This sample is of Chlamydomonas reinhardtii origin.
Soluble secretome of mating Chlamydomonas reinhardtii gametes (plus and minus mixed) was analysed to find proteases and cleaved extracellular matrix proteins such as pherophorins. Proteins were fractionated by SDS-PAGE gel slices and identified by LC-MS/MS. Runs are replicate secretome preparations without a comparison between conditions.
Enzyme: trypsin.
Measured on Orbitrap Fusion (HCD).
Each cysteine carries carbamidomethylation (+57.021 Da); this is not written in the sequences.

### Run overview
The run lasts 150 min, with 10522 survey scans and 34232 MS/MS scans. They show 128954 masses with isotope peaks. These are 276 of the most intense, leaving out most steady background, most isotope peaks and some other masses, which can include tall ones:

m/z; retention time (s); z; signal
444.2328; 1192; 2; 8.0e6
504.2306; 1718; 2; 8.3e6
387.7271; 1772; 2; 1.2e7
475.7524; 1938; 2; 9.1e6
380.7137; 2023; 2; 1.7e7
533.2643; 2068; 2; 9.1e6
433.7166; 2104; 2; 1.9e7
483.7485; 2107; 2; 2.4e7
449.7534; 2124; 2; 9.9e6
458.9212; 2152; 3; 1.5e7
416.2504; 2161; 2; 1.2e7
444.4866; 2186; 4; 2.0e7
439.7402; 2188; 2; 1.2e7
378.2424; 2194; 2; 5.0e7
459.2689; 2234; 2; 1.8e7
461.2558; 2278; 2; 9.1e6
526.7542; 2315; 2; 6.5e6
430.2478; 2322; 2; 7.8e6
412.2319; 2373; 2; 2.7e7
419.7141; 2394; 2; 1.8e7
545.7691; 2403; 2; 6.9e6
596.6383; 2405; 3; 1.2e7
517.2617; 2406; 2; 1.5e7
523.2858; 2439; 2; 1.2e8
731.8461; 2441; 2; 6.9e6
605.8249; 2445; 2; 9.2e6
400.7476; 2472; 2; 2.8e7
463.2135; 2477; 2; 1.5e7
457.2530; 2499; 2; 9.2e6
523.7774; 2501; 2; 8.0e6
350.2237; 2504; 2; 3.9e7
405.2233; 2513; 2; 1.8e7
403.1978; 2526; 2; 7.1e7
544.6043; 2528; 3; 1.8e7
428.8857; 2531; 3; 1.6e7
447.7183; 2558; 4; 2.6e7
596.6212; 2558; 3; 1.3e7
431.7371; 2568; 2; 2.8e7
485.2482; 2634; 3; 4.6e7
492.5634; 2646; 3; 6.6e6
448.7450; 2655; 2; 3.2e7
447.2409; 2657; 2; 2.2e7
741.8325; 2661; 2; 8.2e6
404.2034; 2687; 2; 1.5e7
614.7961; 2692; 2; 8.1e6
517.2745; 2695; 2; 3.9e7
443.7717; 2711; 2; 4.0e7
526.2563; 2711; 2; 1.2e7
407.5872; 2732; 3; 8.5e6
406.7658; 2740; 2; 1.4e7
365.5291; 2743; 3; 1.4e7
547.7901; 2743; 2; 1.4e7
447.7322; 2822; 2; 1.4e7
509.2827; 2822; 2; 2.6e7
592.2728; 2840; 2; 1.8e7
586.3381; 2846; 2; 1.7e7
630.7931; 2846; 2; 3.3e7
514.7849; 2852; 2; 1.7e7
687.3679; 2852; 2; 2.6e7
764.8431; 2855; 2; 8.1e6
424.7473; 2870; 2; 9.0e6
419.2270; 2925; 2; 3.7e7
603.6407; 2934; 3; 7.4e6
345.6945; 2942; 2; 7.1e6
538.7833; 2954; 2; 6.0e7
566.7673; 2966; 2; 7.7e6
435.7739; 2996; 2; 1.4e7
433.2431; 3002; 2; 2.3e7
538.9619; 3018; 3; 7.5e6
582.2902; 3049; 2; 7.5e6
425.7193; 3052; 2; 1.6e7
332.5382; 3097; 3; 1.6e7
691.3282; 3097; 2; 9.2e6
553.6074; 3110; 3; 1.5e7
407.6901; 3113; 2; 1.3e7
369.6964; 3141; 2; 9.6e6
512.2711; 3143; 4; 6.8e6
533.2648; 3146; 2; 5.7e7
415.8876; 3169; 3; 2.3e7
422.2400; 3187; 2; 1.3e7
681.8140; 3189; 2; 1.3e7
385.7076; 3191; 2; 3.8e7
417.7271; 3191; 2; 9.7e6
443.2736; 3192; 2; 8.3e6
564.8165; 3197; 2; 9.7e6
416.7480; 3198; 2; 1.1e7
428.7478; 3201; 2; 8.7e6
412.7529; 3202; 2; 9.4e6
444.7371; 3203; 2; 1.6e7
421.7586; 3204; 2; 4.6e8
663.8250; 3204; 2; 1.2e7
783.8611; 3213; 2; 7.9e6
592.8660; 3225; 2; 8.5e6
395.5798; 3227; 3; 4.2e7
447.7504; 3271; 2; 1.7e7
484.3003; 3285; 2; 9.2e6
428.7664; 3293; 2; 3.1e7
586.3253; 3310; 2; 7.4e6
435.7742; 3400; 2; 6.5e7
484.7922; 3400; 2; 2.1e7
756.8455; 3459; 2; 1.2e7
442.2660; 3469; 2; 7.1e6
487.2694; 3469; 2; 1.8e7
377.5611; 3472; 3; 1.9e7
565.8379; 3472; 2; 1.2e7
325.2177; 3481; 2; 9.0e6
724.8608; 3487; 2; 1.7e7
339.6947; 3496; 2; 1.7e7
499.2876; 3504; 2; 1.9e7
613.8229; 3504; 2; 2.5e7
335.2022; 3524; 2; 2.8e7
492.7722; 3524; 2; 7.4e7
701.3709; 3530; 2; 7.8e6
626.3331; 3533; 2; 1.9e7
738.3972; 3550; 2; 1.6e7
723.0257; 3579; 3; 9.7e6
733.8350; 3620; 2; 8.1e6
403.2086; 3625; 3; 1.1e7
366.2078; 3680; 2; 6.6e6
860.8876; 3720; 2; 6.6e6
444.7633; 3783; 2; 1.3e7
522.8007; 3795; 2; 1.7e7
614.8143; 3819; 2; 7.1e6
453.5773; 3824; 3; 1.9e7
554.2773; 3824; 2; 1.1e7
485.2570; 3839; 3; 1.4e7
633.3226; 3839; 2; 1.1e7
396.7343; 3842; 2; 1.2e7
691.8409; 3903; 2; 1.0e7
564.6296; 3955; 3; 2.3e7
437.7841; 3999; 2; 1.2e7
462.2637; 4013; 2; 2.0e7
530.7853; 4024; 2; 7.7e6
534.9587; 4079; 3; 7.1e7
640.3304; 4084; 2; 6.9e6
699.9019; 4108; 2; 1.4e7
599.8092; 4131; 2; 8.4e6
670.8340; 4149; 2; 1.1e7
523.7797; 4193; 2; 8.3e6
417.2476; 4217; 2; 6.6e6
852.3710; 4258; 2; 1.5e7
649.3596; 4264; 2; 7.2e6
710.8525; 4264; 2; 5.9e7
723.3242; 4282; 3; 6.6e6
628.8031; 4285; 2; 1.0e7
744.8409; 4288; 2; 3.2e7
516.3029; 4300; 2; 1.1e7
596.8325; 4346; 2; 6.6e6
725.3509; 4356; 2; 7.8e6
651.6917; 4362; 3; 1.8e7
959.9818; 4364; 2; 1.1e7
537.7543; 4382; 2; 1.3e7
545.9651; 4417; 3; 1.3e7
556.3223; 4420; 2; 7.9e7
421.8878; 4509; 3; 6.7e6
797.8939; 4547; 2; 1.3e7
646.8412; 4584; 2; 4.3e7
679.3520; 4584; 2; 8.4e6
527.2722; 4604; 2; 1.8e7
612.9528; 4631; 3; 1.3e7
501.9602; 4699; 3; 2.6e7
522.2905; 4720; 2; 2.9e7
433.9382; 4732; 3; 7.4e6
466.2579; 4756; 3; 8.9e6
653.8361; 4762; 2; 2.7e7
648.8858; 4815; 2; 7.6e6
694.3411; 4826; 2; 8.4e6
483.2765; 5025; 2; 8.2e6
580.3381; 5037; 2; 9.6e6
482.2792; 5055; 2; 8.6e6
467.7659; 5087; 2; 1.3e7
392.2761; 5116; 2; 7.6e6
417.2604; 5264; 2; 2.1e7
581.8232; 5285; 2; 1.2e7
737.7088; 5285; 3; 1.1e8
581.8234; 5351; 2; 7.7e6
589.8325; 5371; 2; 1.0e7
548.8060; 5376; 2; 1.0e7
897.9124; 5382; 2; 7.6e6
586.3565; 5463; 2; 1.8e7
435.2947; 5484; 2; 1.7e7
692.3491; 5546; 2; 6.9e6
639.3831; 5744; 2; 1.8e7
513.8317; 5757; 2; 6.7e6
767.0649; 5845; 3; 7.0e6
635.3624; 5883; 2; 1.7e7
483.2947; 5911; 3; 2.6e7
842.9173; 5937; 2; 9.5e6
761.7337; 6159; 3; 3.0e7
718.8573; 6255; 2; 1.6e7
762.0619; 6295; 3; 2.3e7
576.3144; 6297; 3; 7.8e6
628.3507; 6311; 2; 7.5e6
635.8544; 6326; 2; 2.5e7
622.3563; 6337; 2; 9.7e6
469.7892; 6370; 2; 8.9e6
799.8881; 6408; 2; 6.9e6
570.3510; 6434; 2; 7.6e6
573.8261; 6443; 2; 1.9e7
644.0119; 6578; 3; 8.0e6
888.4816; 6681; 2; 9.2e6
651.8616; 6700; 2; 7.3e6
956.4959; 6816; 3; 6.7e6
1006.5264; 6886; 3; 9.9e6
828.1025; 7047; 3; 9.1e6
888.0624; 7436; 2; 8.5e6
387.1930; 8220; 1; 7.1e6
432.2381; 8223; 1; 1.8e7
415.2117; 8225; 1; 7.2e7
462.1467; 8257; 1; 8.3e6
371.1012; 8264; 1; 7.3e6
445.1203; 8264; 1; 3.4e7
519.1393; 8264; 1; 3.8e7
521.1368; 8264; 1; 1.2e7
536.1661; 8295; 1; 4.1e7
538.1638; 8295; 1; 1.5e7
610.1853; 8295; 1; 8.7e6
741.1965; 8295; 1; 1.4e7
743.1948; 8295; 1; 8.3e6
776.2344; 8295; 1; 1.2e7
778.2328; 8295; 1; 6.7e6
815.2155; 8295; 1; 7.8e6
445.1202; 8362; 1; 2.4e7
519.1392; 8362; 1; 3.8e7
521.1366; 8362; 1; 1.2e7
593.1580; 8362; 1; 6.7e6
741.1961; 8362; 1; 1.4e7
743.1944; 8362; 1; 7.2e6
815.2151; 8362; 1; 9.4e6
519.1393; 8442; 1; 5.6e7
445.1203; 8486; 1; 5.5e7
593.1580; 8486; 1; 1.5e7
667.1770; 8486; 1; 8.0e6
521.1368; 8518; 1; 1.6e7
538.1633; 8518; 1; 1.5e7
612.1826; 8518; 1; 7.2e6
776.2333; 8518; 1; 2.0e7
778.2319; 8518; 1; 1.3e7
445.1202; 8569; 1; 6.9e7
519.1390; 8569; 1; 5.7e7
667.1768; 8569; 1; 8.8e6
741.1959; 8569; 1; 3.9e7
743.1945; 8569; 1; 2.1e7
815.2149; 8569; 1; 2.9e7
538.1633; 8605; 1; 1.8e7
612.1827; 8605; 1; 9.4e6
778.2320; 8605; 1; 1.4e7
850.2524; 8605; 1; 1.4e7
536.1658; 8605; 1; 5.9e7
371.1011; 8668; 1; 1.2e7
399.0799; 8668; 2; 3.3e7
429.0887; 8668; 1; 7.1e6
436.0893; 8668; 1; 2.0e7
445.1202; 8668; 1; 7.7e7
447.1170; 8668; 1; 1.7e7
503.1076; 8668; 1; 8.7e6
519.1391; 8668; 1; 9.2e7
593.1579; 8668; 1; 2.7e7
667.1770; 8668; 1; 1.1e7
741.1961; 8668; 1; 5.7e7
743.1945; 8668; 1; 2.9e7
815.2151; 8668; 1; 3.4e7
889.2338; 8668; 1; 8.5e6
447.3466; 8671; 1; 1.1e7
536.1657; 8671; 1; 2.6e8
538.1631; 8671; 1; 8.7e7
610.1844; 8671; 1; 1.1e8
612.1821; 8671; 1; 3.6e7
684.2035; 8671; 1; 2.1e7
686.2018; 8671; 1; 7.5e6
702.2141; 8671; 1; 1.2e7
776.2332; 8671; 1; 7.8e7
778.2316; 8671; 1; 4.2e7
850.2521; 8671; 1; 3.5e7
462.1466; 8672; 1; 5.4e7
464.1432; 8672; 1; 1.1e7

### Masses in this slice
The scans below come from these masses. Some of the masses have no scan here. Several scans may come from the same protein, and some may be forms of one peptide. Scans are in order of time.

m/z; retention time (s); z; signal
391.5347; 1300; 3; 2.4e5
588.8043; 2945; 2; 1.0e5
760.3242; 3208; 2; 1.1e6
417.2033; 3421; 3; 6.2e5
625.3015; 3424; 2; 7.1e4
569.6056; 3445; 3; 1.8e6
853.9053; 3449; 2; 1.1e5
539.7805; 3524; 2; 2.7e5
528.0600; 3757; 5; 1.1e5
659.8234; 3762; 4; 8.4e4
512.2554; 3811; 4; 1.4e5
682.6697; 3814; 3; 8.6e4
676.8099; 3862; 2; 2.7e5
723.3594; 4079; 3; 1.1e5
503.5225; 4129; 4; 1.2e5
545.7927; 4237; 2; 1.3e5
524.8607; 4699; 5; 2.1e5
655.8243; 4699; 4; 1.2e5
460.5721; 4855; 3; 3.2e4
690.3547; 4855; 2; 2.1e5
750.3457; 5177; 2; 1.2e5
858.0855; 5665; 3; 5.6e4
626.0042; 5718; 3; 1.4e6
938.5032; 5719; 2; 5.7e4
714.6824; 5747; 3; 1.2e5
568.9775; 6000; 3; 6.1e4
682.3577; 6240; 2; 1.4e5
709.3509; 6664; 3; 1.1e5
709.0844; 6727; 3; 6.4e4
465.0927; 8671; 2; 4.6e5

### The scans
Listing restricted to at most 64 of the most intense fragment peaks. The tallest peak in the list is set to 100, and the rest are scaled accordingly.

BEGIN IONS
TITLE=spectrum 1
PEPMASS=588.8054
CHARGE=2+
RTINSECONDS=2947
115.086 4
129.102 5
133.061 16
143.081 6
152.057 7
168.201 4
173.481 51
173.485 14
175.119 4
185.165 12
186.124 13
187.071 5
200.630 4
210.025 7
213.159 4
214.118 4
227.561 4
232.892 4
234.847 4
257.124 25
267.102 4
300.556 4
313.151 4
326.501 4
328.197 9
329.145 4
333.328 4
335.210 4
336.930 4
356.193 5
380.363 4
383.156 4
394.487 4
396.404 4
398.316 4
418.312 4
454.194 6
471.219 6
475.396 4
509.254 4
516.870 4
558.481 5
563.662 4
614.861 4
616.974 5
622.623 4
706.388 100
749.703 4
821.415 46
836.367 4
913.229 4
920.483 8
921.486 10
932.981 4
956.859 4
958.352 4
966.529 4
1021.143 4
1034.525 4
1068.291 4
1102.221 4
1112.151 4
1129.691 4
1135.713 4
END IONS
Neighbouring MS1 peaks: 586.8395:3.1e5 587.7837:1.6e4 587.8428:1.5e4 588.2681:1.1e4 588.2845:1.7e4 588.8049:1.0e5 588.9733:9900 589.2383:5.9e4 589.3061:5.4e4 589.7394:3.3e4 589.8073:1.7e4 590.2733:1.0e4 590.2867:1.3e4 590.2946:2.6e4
What each peak is:
175.119,y1
706.388,y6
821.415,y7
920.483,y8
1034.525,y9
143.081,b2
257.124,b3
356.193,b4
471.219,b5
328.197,y3-NH3
509.254,y9-NH3++
454.194,b5-NH3
115.086,a2
186.124,internal-NV-CO
214.118,internal-NV
329.145,internal-NVD
Ranking:
1. AANVDPYTVAR, probability 99%

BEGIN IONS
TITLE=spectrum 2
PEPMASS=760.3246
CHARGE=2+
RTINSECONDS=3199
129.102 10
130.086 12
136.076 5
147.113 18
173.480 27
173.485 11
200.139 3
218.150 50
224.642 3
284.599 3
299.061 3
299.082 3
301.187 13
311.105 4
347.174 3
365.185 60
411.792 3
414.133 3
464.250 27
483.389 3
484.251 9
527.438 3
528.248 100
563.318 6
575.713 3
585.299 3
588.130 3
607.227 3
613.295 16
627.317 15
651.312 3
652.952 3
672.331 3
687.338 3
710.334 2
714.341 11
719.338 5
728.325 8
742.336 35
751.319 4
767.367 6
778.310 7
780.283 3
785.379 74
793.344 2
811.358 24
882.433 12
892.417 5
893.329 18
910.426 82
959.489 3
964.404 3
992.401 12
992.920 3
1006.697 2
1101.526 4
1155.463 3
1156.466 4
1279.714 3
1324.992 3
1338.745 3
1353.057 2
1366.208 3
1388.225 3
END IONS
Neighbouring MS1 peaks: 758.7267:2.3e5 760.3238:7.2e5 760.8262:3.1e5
What each peak is: none made
Ranking: no peptide assigned

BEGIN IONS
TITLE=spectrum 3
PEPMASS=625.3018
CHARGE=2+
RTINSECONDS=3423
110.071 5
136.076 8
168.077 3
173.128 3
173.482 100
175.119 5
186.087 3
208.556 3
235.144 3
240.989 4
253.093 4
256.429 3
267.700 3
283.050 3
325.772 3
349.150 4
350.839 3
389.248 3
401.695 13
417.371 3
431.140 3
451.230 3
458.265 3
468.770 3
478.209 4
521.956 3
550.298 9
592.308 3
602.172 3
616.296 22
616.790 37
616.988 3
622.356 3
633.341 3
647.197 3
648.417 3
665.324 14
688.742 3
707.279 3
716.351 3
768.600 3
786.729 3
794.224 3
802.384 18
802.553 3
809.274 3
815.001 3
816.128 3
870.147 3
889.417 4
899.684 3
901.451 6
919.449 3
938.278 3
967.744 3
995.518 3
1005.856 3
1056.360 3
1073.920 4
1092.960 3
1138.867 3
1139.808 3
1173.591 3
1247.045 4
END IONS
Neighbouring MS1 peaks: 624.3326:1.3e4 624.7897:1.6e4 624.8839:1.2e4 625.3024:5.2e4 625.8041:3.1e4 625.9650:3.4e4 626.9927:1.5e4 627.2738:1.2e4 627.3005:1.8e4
What each peak is:
175.119,y1
451.230,y3
550.298,y4
665.324,y5
802.384,y6
401.695,y6++
901.451,y7
186.087,b2
349.150,b3
168.077,b2-H2O
616.296,precursor-H2O++
616.790,precursor-NH3++
110.071,imm. H
136.076,imm. Y
Ranking:
1. QGYVHDVFER, probability 99%

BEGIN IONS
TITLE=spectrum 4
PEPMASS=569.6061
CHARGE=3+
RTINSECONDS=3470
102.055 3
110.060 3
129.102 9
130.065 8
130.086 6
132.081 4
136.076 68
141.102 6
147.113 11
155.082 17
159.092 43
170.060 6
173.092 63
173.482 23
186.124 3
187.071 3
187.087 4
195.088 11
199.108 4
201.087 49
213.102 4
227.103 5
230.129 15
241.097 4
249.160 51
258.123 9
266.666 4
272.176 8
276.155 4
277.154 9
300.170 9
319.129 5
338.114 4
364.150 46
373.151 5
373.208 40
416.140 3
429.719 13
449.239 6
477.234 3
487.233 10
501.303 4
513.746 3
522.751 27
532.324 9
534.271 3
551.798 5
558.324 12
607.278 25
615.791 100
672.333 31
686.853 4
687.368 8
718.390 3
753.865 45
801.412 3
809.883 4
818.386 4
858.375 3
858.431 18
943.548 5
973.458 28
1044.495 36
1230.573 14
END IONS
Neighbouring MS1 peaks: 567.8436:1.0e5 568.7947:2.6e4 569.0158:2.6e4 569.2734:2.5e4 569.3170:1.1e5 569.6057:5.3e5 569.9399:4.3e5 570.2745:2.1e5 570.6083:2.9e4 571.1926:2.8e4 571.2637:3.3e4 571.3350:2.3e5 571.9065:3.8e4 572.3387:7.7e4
What each peak is:
147.113,y1
276.155,y2
373.208,y3
501.303,y4
558.324,y5
687.368,y6
801.412,y7
858.431,y8
429.719,y8++
973.458,y9
487.233,y9++
1044.495,y10
522.751,y10++
1230.573,y11
615.791,y11++
672.333,y12++
753.865,y13++
818.386,y14++
201.087,b2
364.150,b3
477.234,b4
129.102,y1-H2O
130.086,y1-NH3
513.746,y10-H2O++
607.278,y11-NH3++
173.092,a2
449.239,a4
186.124,internal-GK
187.071,internal-AD
199.108,internal-PE-CO
227.103,internal-PE
230.129,internal-WA-CO
249.160,internal-YI-CO
258.123,internal-WA
272.176,internal-IW-CO
277.154,internal-YI
300.170,internal-IW
373.151,internal-WAD
416.140,internal-DGNE
534.271,internal-YIWA
102.055,imm. E
136.076,imm. Y
159.092,imm. W
Ranking:
1. AEYIWADGNEGKPEK, probability 99%

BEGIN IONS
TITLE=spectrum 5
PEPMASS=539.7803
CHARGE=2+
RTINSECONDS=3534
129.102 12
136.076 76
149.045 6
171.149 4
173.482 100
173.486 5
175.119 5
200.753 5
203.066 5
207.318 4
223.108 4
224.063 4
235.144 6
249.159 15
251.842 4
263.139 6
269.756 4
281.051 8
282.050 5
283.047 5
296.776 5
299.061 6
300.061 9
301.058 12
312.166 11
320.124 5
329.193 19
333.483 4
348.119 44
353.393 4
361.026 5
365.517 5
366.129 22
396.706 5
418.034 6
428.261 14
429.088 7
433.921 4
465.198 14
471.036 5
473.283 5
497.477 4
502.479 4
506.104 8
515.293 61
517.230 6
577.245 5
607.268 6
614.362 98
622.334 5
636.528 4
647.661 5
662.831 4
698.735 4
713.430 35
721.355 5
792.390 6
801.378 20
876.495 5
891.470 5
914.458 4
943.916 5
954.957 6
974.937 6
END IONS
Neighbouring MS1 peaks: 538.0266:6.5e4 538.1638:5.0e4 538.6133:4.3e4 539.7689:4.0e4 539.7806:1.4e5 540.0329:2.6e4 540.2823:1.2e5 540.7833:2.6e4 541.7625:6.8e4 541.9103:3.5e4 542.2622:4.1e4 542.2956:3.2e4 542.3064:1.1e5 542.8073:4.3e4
What each peak is:
175.119,y1
329.193,y3
428.261,y4
515.293,y5
614.362,y6
713.430,y7
876.495,y8
203.066,b2
366.129,b3
465.198,b4
312.166,y3-NH3
348.119,b3-H2O
235.144,internal-YV-CO
263.139,internal-YV
136.076,imm. Y
Ranking:
1. DSYVVSVPGR, probability 99%

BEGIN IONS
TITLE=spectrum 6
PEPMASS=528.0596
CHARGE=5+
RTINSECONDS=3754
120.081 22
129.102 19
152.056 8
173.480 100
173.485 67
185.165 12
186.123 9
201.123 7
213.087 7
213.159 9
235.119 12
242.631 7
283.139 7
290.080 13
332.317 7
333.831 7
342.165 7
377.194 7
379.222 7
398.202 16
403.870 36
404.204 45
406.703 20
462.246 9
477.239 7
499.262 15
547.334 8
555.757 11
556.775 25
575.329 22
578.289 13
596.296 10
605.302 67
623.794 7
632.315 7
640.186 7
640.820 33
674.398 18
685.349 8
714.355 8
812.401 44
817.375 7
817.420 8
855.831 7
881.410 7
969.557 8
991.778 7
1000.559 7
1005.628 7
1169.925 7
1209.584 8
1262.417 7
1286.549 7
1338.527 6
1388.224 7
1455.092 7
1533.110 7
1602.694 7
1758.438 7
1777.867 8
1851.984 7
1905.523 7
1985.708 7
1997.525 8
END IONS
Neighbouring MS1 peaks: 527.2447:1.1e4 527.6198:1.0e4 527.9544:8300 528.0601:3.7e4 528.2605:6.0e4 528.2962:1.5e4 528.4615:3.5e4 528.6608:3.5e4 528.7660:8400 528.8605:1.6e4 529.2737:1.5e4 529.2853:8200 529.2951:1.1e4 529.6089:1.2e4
What each peak is:
578.289,y5
812.401,y7
406.703,y7++
499.262,y9++
556.775,y10++
403.870,y11+++
640.820,y12++
462.246,b5
575.329,b6
674.398,b7
555.757,b10++
1209.584,b11
547.334,a6
398.202,internal-PDGK
632.315,internal-PDGKPH
120.081,imm. F
404.204,y11+++ M+1
Ranking:
1. GAPHVLVM(ox)CEVFAPDGKPHSTNTR, probability 90%

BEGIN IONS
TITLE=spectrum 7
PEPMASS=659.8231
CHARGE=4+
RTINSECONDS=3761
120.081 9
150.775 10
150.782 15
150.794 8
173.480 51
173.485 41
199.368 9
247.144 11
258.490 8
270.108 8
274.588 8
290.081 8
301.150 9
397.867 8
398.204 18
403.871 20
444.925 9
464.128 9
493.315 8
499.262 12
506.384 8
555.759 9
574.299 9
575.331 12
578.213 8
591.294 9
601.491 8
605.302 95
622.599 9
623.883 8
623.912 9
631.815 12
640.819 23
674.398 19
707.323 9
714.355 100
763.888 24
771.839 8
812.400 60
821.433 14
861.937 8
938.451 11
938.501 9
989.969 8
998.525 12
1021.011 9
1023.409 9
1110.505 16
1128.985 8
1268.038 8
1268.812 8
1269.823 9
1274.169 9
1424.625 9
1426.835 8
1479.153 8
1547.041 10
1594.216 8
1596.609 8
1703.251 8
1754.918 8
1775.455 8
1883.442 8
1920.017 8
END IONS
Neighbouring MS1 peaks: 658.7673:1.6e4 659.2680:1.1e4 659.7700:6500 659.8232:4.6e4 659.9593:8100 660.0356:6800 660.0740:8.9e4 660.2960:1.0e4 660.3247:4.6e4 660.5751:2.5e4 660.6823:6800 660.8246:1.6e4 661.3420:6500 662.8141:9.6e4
The same neutral mass as scan 6, in a different charge state and at about the same time. Shared peaks include scan 6's b6, b7, b10++, y7, y9++, y11+++ and y12++.
What each peak is:
812.400,y7
499.262,y9++
403.871,y11+++
640.819,y12++
763.888,y14++
575.331,b6
674.398,b7
821.433,b8
1110.505,b10
555.759,b10++
631.815,y12-H2O++
247.144,internal-VF
270.108,internal-PDG
290.081,internal-CE
301.150,internal-DGK
398.204,internal-PDGK
120.081,imm. F
Ranking:
1. GAPHVLVM(ox)CEVFAPDGKPHSTNTR, probability 90%

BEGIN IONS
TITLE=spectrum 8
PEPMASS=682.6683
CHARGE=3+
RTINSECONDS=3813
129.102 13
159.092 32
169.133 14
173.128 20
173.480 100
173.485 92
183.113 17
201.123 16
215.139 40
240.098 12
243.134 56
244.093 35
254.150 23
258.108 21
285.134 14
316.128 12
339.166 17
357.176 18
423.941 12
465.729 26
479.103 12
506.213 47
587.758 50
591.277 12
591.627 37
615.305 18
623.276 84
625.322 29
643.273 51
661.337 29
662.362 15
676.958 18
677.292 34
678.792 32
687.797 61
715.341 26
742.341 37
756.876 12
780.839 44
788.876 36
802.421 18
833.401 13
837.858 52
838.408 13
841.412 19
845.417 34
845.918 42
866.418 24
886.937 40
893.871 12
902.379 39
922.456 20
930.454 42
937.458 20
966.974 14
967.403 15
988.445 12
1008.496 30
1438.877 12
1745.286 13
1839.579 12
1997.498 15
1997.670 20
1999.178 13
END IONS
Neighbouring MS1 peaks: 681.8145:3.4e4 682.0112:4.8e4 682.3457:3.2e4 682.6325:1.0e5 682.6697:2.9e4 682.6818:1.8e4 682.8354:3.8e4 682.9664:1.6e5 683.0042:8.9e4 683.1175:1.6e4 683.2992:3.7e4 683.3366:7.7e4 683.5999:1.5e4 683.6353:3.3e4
What each peak is:
833.401,y7
930.454,y8
465.729,y8++
715.341,y12++
788.876,y13++
845.417,y14++
625.322,y16+++
244.093,b3
357.176,b4
841.412,b8
756.876,y13-CH4SO++
339.166,b4-H2O
742.341,b14-NH3++
661.337,precursor-CH4SO+++
845.918,y14++ M+1
Ranking:
1. GDALLFHSM(ox)KPTGELEER, probability 90%
Another precursor seems to contribute: EQVAAGM(ox)GIYGPR (2+), giving b2 258.108, y6 662.362, y8 866.418, y9 937.458, y10 1008.496

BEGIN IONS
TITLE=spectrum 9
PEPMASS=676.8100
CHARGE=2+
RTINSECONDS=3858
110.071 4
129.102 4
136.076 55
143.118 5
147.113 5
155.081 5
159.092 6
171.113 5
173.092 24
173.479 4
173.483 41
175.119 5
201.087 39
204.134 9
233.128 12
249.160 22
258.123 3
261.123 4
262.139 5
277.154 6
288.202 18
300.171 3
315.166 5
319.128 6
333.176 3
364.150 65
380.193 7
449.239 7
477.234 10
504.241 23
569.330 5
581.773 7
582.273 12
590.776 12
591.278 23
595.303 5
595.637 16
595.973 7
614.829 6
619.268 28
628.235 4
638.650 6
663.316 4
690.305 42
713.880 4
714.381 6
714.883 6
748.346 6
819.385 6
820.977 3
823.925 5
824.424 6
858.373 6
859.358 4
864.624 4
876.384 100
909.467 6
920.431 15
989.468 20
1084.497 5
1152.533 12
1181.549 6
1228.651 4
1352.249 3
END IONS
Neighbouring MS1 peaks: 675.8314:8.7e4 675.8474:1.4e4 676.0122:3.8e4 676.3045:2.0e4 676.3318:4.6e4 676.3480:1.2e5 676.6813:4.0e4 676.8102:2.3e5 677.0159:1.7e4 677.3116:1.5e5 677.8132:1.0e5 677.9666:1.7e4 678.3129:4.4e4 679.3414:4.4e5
Against scan 4, the neutral mass is about 354.19 Da lighter. The peaks in common include scan 4's b2, b3, b4 and y1. Moved by the same mass: scan 4's y5 to 204.134 (y2 here), y6 to 333.176 (y3 here), y8 to 504.241 (y5 here), y9 to 619.268 (y6 here), y10 to 690.305 (y7 here).
What each peak is:
147.113,y1
204.134,y2
333.176,y3
504.241,y5
619.268,y6
690.305,y7
876.384,y8
989.468,y9
1152.533,y10
201.087,b2
364.150,b3
477.234,b4
663.316,b5
129.102,y1-H2O
315.166,y3-H2O
858.373,y8-H2O
859.358,y8-NH3
173.092,a2
449.239,a4
249.160,internal-YI-CO
258.123,internal-WA
277.154,internal-YI
300.171,internal-IW
136.076,imm. Y
159.092,imm. W
Ranking:
1. AEYIWADGNEGK, probability 99%

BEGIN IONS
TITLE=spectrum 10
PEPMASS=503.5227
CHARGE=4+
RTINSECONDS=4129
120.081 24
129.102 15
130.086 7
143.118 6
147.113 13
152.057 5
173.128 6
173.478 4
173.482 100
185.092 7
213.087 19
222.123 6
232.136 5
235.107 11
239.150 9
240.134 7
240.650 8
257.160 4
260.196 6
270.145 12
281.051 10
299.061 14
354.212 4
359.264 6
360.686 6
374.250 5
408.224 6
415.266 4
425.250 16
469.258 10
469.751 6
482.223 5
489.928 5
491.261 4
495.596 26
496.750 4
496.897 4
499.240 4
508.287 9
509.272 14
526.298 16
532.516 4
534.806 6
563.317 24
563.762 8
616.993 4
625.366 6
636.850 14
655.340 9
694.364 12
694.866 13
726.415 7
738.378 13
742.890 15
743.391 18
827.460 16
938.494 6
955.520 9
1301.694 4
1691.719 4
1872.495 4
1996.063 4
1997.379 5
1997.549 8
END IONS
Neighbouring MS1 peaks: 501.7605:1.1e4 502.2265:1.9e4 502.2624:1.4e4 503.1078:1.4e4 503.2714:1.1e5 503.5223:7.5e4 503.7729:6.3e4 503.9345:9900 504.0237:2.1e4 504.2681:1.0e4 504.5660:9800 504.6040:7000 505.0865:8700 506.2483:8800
What each peak is: none made
Ranking: no confident match

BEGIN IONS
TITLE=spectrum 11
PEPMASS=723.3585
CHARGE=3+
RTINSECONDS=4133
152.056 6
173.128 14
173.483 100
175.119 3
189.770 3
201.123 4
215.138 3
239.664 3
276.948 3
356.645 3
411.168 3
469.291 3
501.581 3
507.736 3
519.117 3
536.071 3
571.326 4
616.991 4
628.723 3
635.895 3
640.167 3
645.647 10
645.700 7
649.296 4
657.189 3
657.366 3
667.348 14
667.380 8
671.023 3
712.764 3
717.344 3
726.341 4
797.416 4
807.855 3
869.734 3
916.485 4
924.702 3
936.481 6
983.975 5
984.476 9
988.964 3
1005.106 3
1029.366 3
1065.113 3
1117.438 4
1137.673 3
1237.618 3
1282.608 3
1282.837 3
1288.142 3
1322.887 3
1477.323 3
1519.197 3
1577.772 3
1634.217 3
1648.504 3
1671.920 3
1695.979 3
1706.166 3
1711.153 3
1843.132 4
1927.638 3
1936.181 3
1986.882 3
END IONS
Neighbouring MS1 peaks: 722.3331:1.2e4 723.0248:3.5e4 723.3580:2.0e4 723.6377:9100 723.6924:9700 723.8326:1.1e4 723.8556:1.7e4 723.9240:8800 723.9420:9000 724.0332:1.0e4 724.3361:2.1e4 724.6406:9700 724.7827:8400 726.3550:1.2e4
What each peak is: none made
Ranking: none found

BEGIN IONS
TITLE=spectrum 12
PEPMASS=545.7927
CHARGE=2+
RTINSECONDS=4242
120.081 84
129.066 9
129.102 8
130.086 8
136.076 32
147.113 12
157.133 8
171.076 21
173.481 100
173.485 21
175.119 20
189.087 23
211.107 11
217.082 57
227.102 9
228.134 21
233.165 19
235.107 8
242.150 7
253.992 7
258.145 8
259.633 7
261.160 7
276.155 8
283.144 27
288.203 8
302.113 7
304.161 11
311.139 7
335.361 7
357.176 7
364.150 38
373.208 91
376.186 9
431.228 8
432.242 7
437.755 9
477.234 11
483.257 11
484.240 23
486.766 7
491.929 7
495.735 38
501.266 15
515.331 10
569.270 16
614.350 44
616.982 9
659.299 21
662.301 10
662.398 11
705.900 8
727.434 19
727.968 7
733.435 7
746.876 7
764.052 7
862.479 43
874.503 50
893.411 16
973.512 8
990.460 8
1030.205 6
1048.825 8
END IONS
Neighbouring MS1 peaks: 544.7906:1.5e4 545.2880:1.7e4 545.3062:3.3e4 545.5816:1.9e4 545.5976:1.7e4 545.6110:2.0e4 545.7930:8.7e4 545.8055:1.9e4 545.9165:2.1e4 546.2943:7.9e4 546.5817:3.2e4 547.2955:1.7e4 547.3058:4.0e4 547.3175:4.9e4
What each peak is:
147.113,y1
276.155,y2
373.208,y3
501.266,y4
614.350,y5
727.434,y6
874.503,y7
437.755,y7++
217.082,b2
364.150,b3
477.234,b4
129.102,y1-H2O
130.086,y1-NH3
258.145,y2-H2O
483.257,y4-H2O
484.240,y4-NH3
189.087,a2
227.102,internal-PE
233.165,internal-FL-CO
242.150,internal-IQ
261.160,internal-FL
376.186,internal-DFL
120.081,imm. F
Ranking:
1. TDFLIQPEK, probability 99%

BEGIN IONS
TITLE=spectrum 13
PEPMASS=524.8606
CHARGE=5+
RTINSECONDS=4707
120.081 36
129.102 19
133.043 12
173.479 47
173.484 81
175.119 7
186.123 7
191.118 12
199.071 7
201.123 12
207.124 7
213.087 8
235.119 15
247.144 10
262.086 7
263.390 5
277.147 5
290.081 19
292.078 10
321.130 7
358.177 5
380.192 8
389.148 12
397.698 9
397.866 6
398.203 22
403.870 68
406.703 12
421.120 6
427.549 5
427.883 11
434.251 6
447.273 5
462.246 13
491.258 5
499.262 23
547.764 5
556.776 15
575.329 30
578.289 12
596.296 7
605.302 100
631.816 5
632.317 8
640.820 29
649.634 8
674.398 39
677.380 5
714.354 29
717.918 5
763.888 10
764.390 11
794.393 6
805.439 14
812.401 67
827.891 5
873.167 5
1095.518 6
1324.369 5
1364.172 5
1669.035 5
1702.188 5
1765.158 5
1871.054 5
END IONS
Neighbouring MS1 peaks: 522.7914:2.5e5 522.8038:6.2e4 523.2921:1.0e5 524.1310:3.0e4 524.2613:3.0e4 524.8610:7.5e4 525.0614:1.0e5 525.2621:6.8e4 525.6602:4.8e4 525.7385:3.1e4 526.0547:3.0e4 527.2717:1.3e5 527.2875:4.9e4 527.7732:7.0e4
Against scan 6, the neutral mass is about 16.00 Da lighter. Recurring here: scan 6's b7, y5, y7, y7++, y9++, y10++, y11+++ and y12++. Moved by the same mass, divided by the ion's charge: that scan's b10++ to 547.764.
What each peak is:
175.119,y1
491.258,y4
578.289,y5
358.177,y6++
812.401,y7
406.703,y7++
499.262,y9++
556.776,y10++
605.302,y11++
403.870,y11+++
640.820,y12++
427.549,y12+++
714.354,y13++
763.888,y14++
649.634,y17+++
462.246,b5
575.329,b6
674.398,b7
805.439,b8
547.764,b10++
794.393,y7-H2O
397.698,y7-H2O++
1095.518,y10-NH3
596.296,y11-H2O++
631.816,y12-H2O++
434.251,a5
186.123,internal-GK
207.124,internal-PH-CO
213.087,internal-PD
235.119,internal-PH
247.144,internal-VF
262.086,internal-CE-CO
290.081,internal-CE
292.078,internal-MC
389.148,internal-CEV
398.203,internal-PDGK
421.120,internal-MCE
447.273,internal-PHVL
632.317,internal-PDGKPH
677.380,internal-PHVLVM
120.081,imm. F
133.043,imm. C(cam)
764.390,y14++ M+1
Ranking:
1. GAPHVLVMCEVFAPDGKPHSTNTR, probability 99%

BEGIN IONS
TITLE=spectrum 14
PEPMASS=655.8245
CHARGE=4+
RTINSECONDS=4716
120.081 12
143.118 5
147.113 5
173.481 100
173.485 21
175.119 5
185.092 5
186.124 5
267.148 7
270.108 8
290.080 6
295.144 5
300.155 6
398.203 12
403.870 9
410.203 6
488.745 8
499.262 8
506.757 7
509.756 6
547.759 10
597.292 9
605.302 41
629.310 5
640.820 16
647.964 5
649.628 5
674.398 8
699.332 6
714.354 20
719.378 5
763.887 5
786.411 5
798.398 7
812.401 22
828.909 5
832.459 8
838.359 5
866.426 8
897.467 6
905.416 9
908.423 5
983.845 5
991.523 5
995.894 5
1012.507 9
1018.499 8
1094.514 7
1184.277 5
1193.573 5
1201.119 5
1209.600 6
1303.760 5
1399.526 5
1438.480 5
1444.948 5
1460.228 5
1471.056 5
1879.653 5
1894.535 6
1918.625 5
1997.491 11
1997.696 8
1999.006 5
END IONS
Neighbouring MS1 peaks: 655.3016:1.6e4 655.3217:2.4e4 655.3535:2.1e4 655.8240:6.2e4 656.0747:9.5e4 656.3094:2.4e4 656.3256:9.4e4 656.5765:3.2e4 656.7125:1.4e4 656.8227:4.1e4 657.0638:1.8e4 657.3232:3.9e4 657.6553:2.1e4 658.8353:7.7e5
Same neutral mass as scan 13, in a different charge state and at about the same time. The peaks in common include scan 13's y7, y9++, y11++, y11+++, y12++, y13++, y14++ and y17+++.
What each peak is:
175.119,y1
812.401,y7
499.262,y9++
1209.600,y11
605.302,y11++
403.870,y11+++
640.820,y12++
714.354,y13++
763.887,y14++
908.423,y16++
649.628,y17+++
674.398,b7
1094.514,b10
547.759,b10++
1193.573,b11
597.292,b11++
270.108,internal-PDG
398.203,internal-PDGK
120.081,imm. F
Ranking:
1. GAPHVLVMCEVFAPDGKPHSTNTR, probability 90%

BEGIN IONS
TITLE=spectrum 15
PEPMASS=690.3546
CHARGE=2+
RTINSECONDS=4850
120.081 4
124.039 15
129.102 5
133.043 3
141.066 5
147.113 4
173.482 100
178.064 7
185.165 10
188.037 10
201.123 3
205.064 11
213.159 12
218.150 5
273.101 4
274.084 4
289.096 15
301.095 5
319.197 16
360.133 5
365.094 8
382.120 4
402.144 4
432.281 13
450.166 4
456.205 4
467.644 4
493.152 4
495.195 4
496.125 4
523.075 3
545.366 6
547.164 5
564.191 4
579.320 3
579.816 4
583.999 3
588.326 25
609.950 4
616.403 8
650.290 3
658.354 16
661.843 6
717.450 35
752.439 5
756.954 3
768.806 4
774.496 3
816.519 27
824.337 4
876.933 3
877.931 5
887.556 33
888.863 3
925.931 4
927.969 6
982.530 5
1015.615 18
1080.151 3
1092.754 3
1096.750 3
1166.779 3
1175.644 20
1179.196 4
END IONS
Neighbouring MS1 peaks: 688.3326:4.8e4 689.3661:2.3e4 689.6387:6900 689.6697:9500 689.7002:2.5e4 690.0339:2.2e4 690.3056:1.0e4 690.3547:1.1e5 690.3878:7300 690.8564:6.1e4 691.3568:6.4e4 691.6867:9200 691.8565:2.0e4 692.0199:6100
What each peak is:
147.113,y1
218.150,y2
319.197,y3
432.281,y4
545.366,y5
616.403,y6
717.450,y7
816.519,y8
887.556,y9
1015.615,y10
1175.644,y11
588.326,y11++
661.843,y12++
205.064,b2
365.094,b3
493.152,b4
564.191,b5
129.102,y1-H2O
201.123,y2-NH3
579.320,y11-H2O++
579.816,y11-NH3++
141.066,b2-CH4SO
301.095,b3-CH4SO
547.164,b5-NH3
658.354,precursor-CH4SO++
289.096,internal-CQ
360.133,internal-CQA
133.043,imm. C(cam)
Ranking:
1. GM(ox)CQAVTALLTAK, probability 99%

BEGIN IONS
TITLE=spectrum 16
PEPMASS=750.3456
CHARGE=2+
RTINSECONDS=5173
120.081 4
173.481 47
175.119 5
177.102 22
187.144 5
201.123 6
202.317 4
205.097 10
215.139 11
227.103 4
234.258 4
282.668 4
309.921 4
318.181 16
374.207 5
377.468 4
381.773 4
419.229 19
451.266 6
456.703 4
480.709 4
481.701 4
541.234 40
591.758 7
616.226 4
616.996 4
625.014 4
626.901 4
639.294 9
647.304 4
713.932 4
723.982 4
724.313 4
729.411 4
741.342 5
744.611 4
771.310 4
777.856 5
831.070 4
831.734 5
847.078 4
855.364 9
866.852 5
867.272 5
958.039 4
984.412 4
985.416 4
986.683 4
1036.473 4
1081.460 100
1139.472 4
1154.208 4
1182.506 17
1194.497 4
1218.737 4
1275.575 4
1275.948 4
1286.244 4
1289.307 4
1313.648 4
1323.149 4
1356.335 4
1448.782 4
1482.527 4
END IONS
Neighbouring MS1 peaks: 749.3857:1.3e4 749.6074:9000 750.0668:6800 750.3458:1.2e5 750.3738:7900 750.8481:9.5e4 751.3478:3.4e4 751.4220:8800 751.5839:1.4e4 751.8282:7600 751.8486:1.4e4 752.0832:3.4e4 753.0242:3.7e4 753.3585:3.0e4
What each peak is:
175.119,y1
451.266,y3
855.364,y6
984.412,y7
1081.460,y8
541.234,y8++
1182.506,y9
591.758,y9++
205.097,b2
318.181,b3
419.229,b4
639.294,y10-H2O++
177.102,a2
741.342,precursor-H2O++
187.144,internal-LT-CO
215.139,internal-LT
227.103,internal-PE
120.081,imm. F
985.416,y7 M+1
Ranking:
1. GFLTPEECDYIR, probability 99%

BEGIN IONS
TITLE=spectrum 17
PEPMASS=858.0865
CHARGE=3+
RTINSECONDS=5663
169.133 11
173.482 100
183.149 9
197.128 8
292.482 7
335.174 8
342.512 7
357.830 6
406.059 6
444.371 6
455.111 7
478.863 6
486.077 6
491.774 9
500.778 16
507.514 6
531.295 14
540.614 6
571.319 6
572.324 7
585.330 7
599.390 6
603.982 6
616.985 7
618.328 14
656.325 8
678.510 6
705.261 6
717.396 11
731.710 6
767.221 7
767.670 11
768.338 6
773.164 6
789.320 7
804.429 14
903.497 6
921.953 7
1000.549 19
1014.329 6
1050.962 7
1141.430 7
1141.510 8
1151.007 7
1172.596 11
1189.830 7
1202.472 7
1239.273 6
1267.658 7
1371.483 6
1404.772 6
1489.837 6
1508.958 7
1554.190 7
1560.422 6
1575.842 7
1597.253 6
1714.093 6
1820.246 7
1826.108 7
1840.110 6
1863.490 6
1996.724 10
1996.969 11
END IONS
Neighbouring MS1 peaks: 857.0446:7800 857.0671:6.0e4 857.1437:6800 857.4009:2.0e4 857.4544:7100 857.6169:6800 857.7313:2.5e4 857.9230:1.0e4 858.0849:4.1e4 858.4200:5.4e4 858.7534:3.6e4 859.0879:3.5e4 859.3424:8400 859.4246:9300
What each peak is:
335.174,y3
531.295,y5
618.328,y6
717.396,y7
804.429,y8
903.497,y9
1000.549,y10
500.778,y10++
1172.596,y12
491.774,y10-H2O++
Ranking:
1. GAPGSTAELLCNASAGDPVSVSPVMGK, probability 90%

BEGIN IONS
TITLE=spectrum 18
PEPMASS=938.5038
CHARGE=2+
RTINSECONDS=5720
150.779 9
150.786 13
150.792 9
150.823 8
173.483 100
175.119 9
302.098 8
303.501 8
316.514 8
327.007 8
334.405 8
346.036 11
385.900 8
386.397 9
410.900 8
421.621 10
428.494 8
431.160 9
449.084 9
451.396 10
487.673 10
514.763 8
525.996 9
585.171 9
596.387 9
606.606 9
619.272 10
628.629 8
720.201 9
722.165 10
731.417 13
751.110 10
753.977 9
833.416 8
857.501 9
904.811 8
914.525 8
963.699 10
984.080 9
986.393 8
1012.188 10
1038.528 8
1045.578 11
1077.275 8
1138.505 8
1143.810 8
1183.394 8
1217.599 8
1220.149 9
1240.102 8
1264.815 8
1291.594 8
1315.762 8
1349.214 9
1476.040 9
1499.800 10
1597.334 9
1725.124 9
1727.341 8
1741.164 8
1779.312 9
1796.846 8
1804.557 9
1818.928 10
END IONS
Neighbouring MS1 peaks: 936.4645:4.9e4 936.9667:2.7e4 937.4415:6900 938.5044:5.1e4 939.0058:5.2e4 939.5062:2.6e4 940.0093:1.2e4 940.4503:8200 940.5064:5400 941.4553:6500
What each peak is:
175.119,y1
596.387,y5
857.501,y7
1045.578,y9
731.417,y13++
619.272,b6
Ranking:
1. LGEDFGIVSTFNPKPVR, probability 90%

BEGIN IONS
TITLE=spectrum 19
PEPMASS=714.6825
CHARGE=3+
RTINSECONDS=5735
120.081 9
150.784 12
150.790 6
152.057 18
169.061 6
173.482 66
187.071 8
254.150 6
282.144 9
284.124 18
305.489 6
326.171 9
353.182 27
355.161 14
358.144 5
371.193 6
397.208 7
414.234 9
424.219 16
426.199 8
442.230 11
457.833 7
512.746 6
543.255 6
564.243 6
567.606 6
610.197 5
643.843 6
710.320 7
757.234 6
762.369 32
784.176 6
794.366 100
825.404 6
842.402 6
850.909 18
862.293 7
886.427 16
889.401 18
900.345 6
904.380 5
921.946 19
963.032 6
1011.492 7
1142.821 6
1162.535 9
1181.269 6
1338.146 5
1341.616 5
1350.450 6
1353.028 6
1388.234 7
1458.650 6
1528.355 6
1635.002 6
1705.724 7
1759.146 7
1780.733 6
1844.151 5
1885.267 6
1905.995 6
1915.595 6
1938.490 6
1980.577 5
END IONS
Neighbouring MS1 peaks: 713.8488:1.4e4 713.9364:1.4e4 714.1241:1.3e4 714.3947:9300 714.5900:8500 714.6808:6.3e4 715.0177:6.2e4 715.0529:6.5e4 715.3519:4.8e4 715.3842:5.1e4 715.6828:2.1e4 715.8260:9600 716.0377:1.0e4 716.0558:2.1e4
What each peak is:
889.401,y8
1162.535,y11
710.320,y14++
794.366,y16++
850.909,y17++
886.427,y18++
921.946,y19++
187.071,b2
371.193,b4
442.230,b5
825.404,y8-CH4SO
762.369,y16-CH4SO++
842.402,y17-NH3++
169.061,b2-H2O
282.144,b3-H2O
353.182,b4-H2O
424.219,b5-H2O
414.234,a5
284.124,internal-PAD
355.161,internal-PADA
397.208,internal-LPAD
426.199,internal-PADAA
Ranking:
1. EGLAALPADAASSVGAM(ox)LCGHK, probability 90%

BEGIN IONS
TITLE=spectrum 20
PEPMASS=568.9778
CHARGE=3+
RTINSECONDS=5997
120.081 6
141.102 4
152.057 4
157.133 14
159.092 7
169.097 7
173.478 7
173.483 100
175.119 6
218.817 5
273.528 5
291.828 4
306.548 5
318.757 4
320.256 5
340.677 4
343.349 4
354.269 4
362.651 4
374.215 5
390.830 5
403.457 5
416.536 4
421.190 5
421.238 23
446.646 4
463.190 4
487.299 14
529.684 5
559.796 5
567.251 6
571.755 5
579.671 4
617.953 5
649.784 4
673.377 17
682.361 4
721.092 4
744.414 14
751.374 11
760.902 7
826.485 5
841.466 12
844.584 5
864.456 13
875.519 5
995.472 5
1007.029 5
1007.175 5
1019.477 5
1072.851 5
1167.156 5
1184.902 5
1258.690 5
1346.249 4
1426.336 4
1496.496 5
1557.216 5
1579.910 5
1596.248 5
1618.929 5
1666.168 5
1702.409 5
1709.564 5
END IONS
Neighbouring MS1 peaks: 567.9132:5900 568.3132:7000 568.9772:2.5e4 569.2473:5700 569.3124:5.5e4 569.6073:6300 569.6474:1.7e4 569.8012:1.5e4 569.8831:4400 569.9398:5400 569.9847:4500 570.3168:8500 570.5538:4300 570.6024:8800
What each peak is:
175.119,y1
374.215,y3
487.299,y4
673.377,y5
744.414,y6
841.466,y7
421.238,y7++
760.902,y14++
751.374,b8
864.456,b9
157.133,a2
159.092,imm. W
Ranking:
1. ALLSGHDGIPAWLQAR, probability 99%

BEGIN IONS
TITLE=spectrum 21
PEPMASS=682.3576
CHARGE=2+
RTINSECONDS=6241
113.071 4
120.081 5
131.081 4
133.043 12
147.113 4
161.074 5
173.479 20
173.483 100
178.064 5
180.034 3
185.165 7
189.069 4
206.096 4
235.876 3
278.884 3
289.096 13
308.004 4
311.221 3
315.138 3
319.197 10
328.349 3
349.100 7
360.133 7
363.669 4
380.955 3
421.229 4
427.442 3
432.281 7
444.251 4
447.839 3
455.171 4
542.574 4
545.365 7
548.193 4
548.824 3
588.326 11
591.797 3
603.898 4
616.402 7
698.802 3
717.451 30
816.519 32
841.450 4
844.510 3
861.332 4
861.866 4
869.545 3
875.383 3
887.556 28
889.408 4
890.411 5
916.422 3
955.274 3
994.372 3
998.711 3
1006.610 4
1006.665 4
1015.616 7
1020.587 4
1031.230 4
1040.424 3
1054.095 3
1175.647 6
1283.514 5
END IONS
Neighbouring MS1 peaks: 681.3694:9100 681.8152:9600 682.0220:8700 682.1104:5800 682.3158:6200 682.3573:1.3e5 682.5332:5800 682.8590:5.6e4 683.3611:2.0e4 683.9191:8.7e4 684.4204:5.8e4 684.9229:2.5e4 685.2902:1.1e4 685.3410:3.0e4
Against scan 15, the neutral mass is about 15.99 Da lighter. Recurring here: scan 15's y5, y6, y7, y8, y9, y10, y11 and y11++. Moved by the same mass: that scan's b2 to 189.069, b3 to 349.100, b5 to 548.193.
What each peak is:
147.113,y1
319.197,y3
432.281,y4
545.365,y5
616.402,y6
717.451,y7
816.519,y8
887.556,y9
1015.616,y10
1175.647,y11
588.326,y11++
189.069,b2
349.100,b3
548.193,b5
869.545,y9-H2O
161.074,a2
360.133,internal-CQA
133.043,imm. C(cam)
Ranking:
1. GMCQAVTALLTAK, probability 99%

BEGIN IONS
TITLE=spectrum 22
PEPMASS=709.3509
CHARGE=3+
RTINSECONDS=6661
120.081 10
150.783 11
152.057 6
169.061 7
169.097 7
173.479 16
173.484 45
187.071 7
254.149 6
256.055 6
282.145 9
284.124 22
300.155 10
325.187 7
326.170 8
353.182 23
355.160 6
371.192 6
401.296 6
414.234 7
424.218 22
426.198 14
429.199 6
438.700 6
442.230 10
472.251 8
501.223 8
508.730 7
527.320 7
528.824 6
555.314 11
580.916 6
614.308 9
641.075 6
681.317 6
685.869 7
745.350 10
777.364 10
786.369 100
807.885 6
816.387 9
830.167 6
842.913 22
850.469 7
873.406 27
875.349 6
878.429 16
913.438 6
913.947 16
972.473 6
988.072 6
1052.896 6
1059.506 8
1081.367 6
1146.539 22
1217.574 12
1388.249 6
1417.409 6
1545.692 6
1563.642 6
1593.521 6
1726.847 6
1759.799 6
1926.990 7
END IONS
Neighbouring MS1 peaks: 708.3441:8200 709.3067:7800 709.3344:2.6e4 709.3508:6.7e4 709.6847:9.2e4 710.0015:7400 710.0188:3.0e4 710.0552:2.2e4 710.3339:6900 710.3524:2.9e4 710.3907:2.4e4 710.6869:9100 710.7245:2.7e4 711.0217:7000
Relative to scan 19, this peptide measures about 15.99 Da lighter. The peaks in common include scan 19's b2, b4 and b5. Shifted by that mass, divided by the ion's charge: that scan's y8 to 873.406, y11 to 1146.539, y16++ to 786.369, y17++ to 842.913, y18++ to 878.429.
What each peak is:
501.223,y4
614.308,y5
745.350,y6
816.387,y7
873.406,y8
972.473,y9
1059.506,y10
1146.539,y11
1217.574,y12
786.369,y16++
842.913,y17++
878.429,y18++
913.947,y19++
187.071,b2
300.155,b3
371.192,b4
442.230,b5
555.314,b6
777.364,y16-H2O++
169.061,b2-H2O
282.145,b3-H2O
353.182,b4-H2O
424.218,b5-H2O
414.234,a5
527.320,a6
169.097,internal-PA
284.124,internal-PAD
355.160,internal-PADA
426.198,internal-PADAA
Ranking:
1. EGLAALPADAASSVGAMLCGHK, probability 99%

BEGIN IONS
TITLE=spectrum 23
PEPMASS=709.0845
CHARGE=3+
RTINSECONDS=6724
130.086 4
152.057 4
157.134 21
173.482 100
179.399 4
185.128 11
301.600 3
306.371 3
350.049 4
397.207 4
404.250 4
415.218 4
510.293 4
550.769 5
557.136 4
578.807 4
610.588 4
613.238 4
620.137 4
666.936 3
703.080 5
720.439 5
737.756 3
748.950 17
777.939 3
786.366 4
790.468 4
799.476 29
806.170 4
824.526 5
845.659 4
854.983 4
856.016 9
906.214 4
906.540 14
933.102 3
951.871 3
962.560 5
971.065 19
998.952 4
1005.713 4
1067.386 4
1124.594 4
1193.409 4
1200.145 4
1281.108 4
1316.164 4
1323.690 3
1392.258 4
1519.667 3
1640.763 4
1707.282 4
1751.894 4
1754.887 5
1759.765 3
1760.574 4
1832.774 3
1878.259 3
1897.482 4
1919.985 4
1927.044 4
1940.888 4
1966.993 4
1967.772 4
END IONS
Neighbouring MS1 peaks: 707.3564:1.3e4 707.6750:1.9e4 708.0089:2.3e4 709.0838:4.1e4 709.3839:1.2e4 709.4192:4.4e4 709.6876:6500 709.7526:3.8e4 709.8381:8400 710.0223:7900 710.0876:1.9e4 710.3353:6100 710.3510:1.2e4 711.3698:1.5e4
What each peak is:
404.250,y4
824.526,y8
720.439,y13++
748.950,y14++
799.476,y15++
856.016,y16++
906.540,y17++
971.065,y18++
185.128,b2
415.218,b4
130.086,y1-NH3
790.468,y15-H2O++
397.207,b4-H2O
510.293,b5-H2O
157.134,a2
703.080,precursor-H2O+++
Ranking:
1. ALETLTGALFQRPPLISAVK, probability 90%

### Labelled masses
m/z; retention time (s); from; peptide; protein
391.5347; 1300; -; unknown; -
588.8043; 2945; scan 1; AANVDPYTVAR; GLN2
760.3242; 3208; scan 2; unknown; -
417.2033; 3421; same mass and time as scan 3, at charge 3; QGYVHDVFER; FAD-binding FR-type domain-containing protein (A0A2K3E4N1)
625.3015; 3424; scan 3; QGYVHDVFER; FAD-binding FR-type domain-containing protein (A0A2K3E4N1)
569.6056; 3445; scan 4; AEYIWADGNEGKPEK; GLN2
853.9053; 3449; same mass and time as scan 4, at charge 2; AEYIWADGNEGKPEK; GLN2
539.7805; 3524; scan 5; DSYVVSVPGR; Survival protein SurE-like phosphatase/nucleotidase domain-containing protein (A0A2K3DX37)
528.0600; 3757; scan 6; GAPHVLVM(ox)CEVFAPDGKPHSTNTR; GLN2
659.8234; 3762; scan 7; GAPHVLVM(ox)CEVFAPDGKPHSTNTR; GLN2
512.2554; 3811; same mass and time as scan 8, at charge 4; GDALLFHSM(ox)KPTGELEER; procollagen-proline 4-dioxygenase (A0A2K3CYD1)
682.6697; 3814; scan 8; GDALLFHSM(ox)KPTGELEER; procollagen-proline 4-dioxygenase (A0A2K3CYD1)
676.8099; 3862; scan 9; AEYIWADGNEGK; GLN2
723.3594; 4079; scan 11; unknown; -
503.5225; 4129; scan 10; unknown; -
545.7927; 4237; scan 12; TDFLIQPEK; Uncharacterized protein (A0A2K3DX78)
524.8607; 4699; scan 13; GAPHVLVMCEVFAPDGKPHSTNTR; GLN2
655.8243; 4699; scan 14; GAPHVLVMCEVFAPDGKPHSTNTR; GLN2
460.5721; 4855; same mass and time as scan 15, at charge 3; GM(ox)CQAVTALLTAK; FAD-binding FR-type domain-containing protein (A0A2K3E4N1)
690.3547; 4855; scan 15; GM(ox)CQAVTALLTAK; FAD-binding FR-type domain-containing protein (A0A2K3E4N1)
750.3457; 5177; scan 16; GFLTPEECDYIR; procollagen-proline 4-dioxygenase (A0A2K3CYD1)
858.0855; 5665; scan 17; GAPGSTAELLCNASAGDPVSVSPVMGK; FAD-binding FR-type domain-containing protein (A0A2K3E4N1)
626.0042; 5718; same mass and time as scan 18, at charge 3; LGEDFGIVSTFNPKPVR; GLN2
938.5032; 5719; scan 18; LGEDFGIVSTFNPKPVR; GLN2
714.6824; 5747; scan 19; EGLAALPADAASSVGAM(ox)LCGHK; FAD-binding FR-type domain-containing protein (A0A2K3E4N1)
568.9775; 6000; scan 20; ALLSGHDGIPAWLQAR; Survival protein SurE-like phosphatase/nucleotidase domain-containing protein (A0A2K3DX37)
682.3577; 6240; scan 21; GMCQAVTALLTAK; FAD-binding FR-type domain-containing protein (A0A2K3E4N1)
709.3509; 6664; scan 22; EGLAALPADAASSVGAMLCGHK; FAD-binding FR-type domain-containing protein (A0A2K3E4N1)
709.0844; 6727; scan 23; ALETLTGALFQRPPLISAVK; Uncharacterized protein (A0A2K3DX78)
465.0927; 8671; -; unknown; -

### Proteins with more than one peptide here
- Scans 1, 4, 6, 7, 9, 13, 14 and 18: 5 peptides of Glutamine synthetase, chloroplastic (GLN2, Q42689). These scans cover residues 37-51, 110-133, 249-265 and 361-371 of its 380 residues.
- Scans 3, 15, 17, 19, 21 and 22: 4 peptides of FAD-binding FR-type domain-containing protein (CHLRE_01g000350v5, A0A2K3E4N1). These scans cover residues 260-286 and 364-408 of its 419 residues.
- Scans 5 and 20: 2 peptides of Survival protein SurE-like phosphatase/nucleotidase domain-containing protein (CHLRE_03g171600v5, A0A2K3DX37). These scans cover residues 245-254 and 415-430 of its 446 residues.
- Scans 8 and 16: 2 peptides of procollagen-proline 4-dioxygenase (CHLRE_14g626200v5, A0A2K3CYD1). These scans cover residues 50-61 and 204-221 of its 277 residues.
- Scans 12 and 23: 2 peptides of Uncharacterized protein (CHLRE_03g172950v5, A0A2K3DX78). These scans cover residues 34-42 and 173-192 of its 525 residues.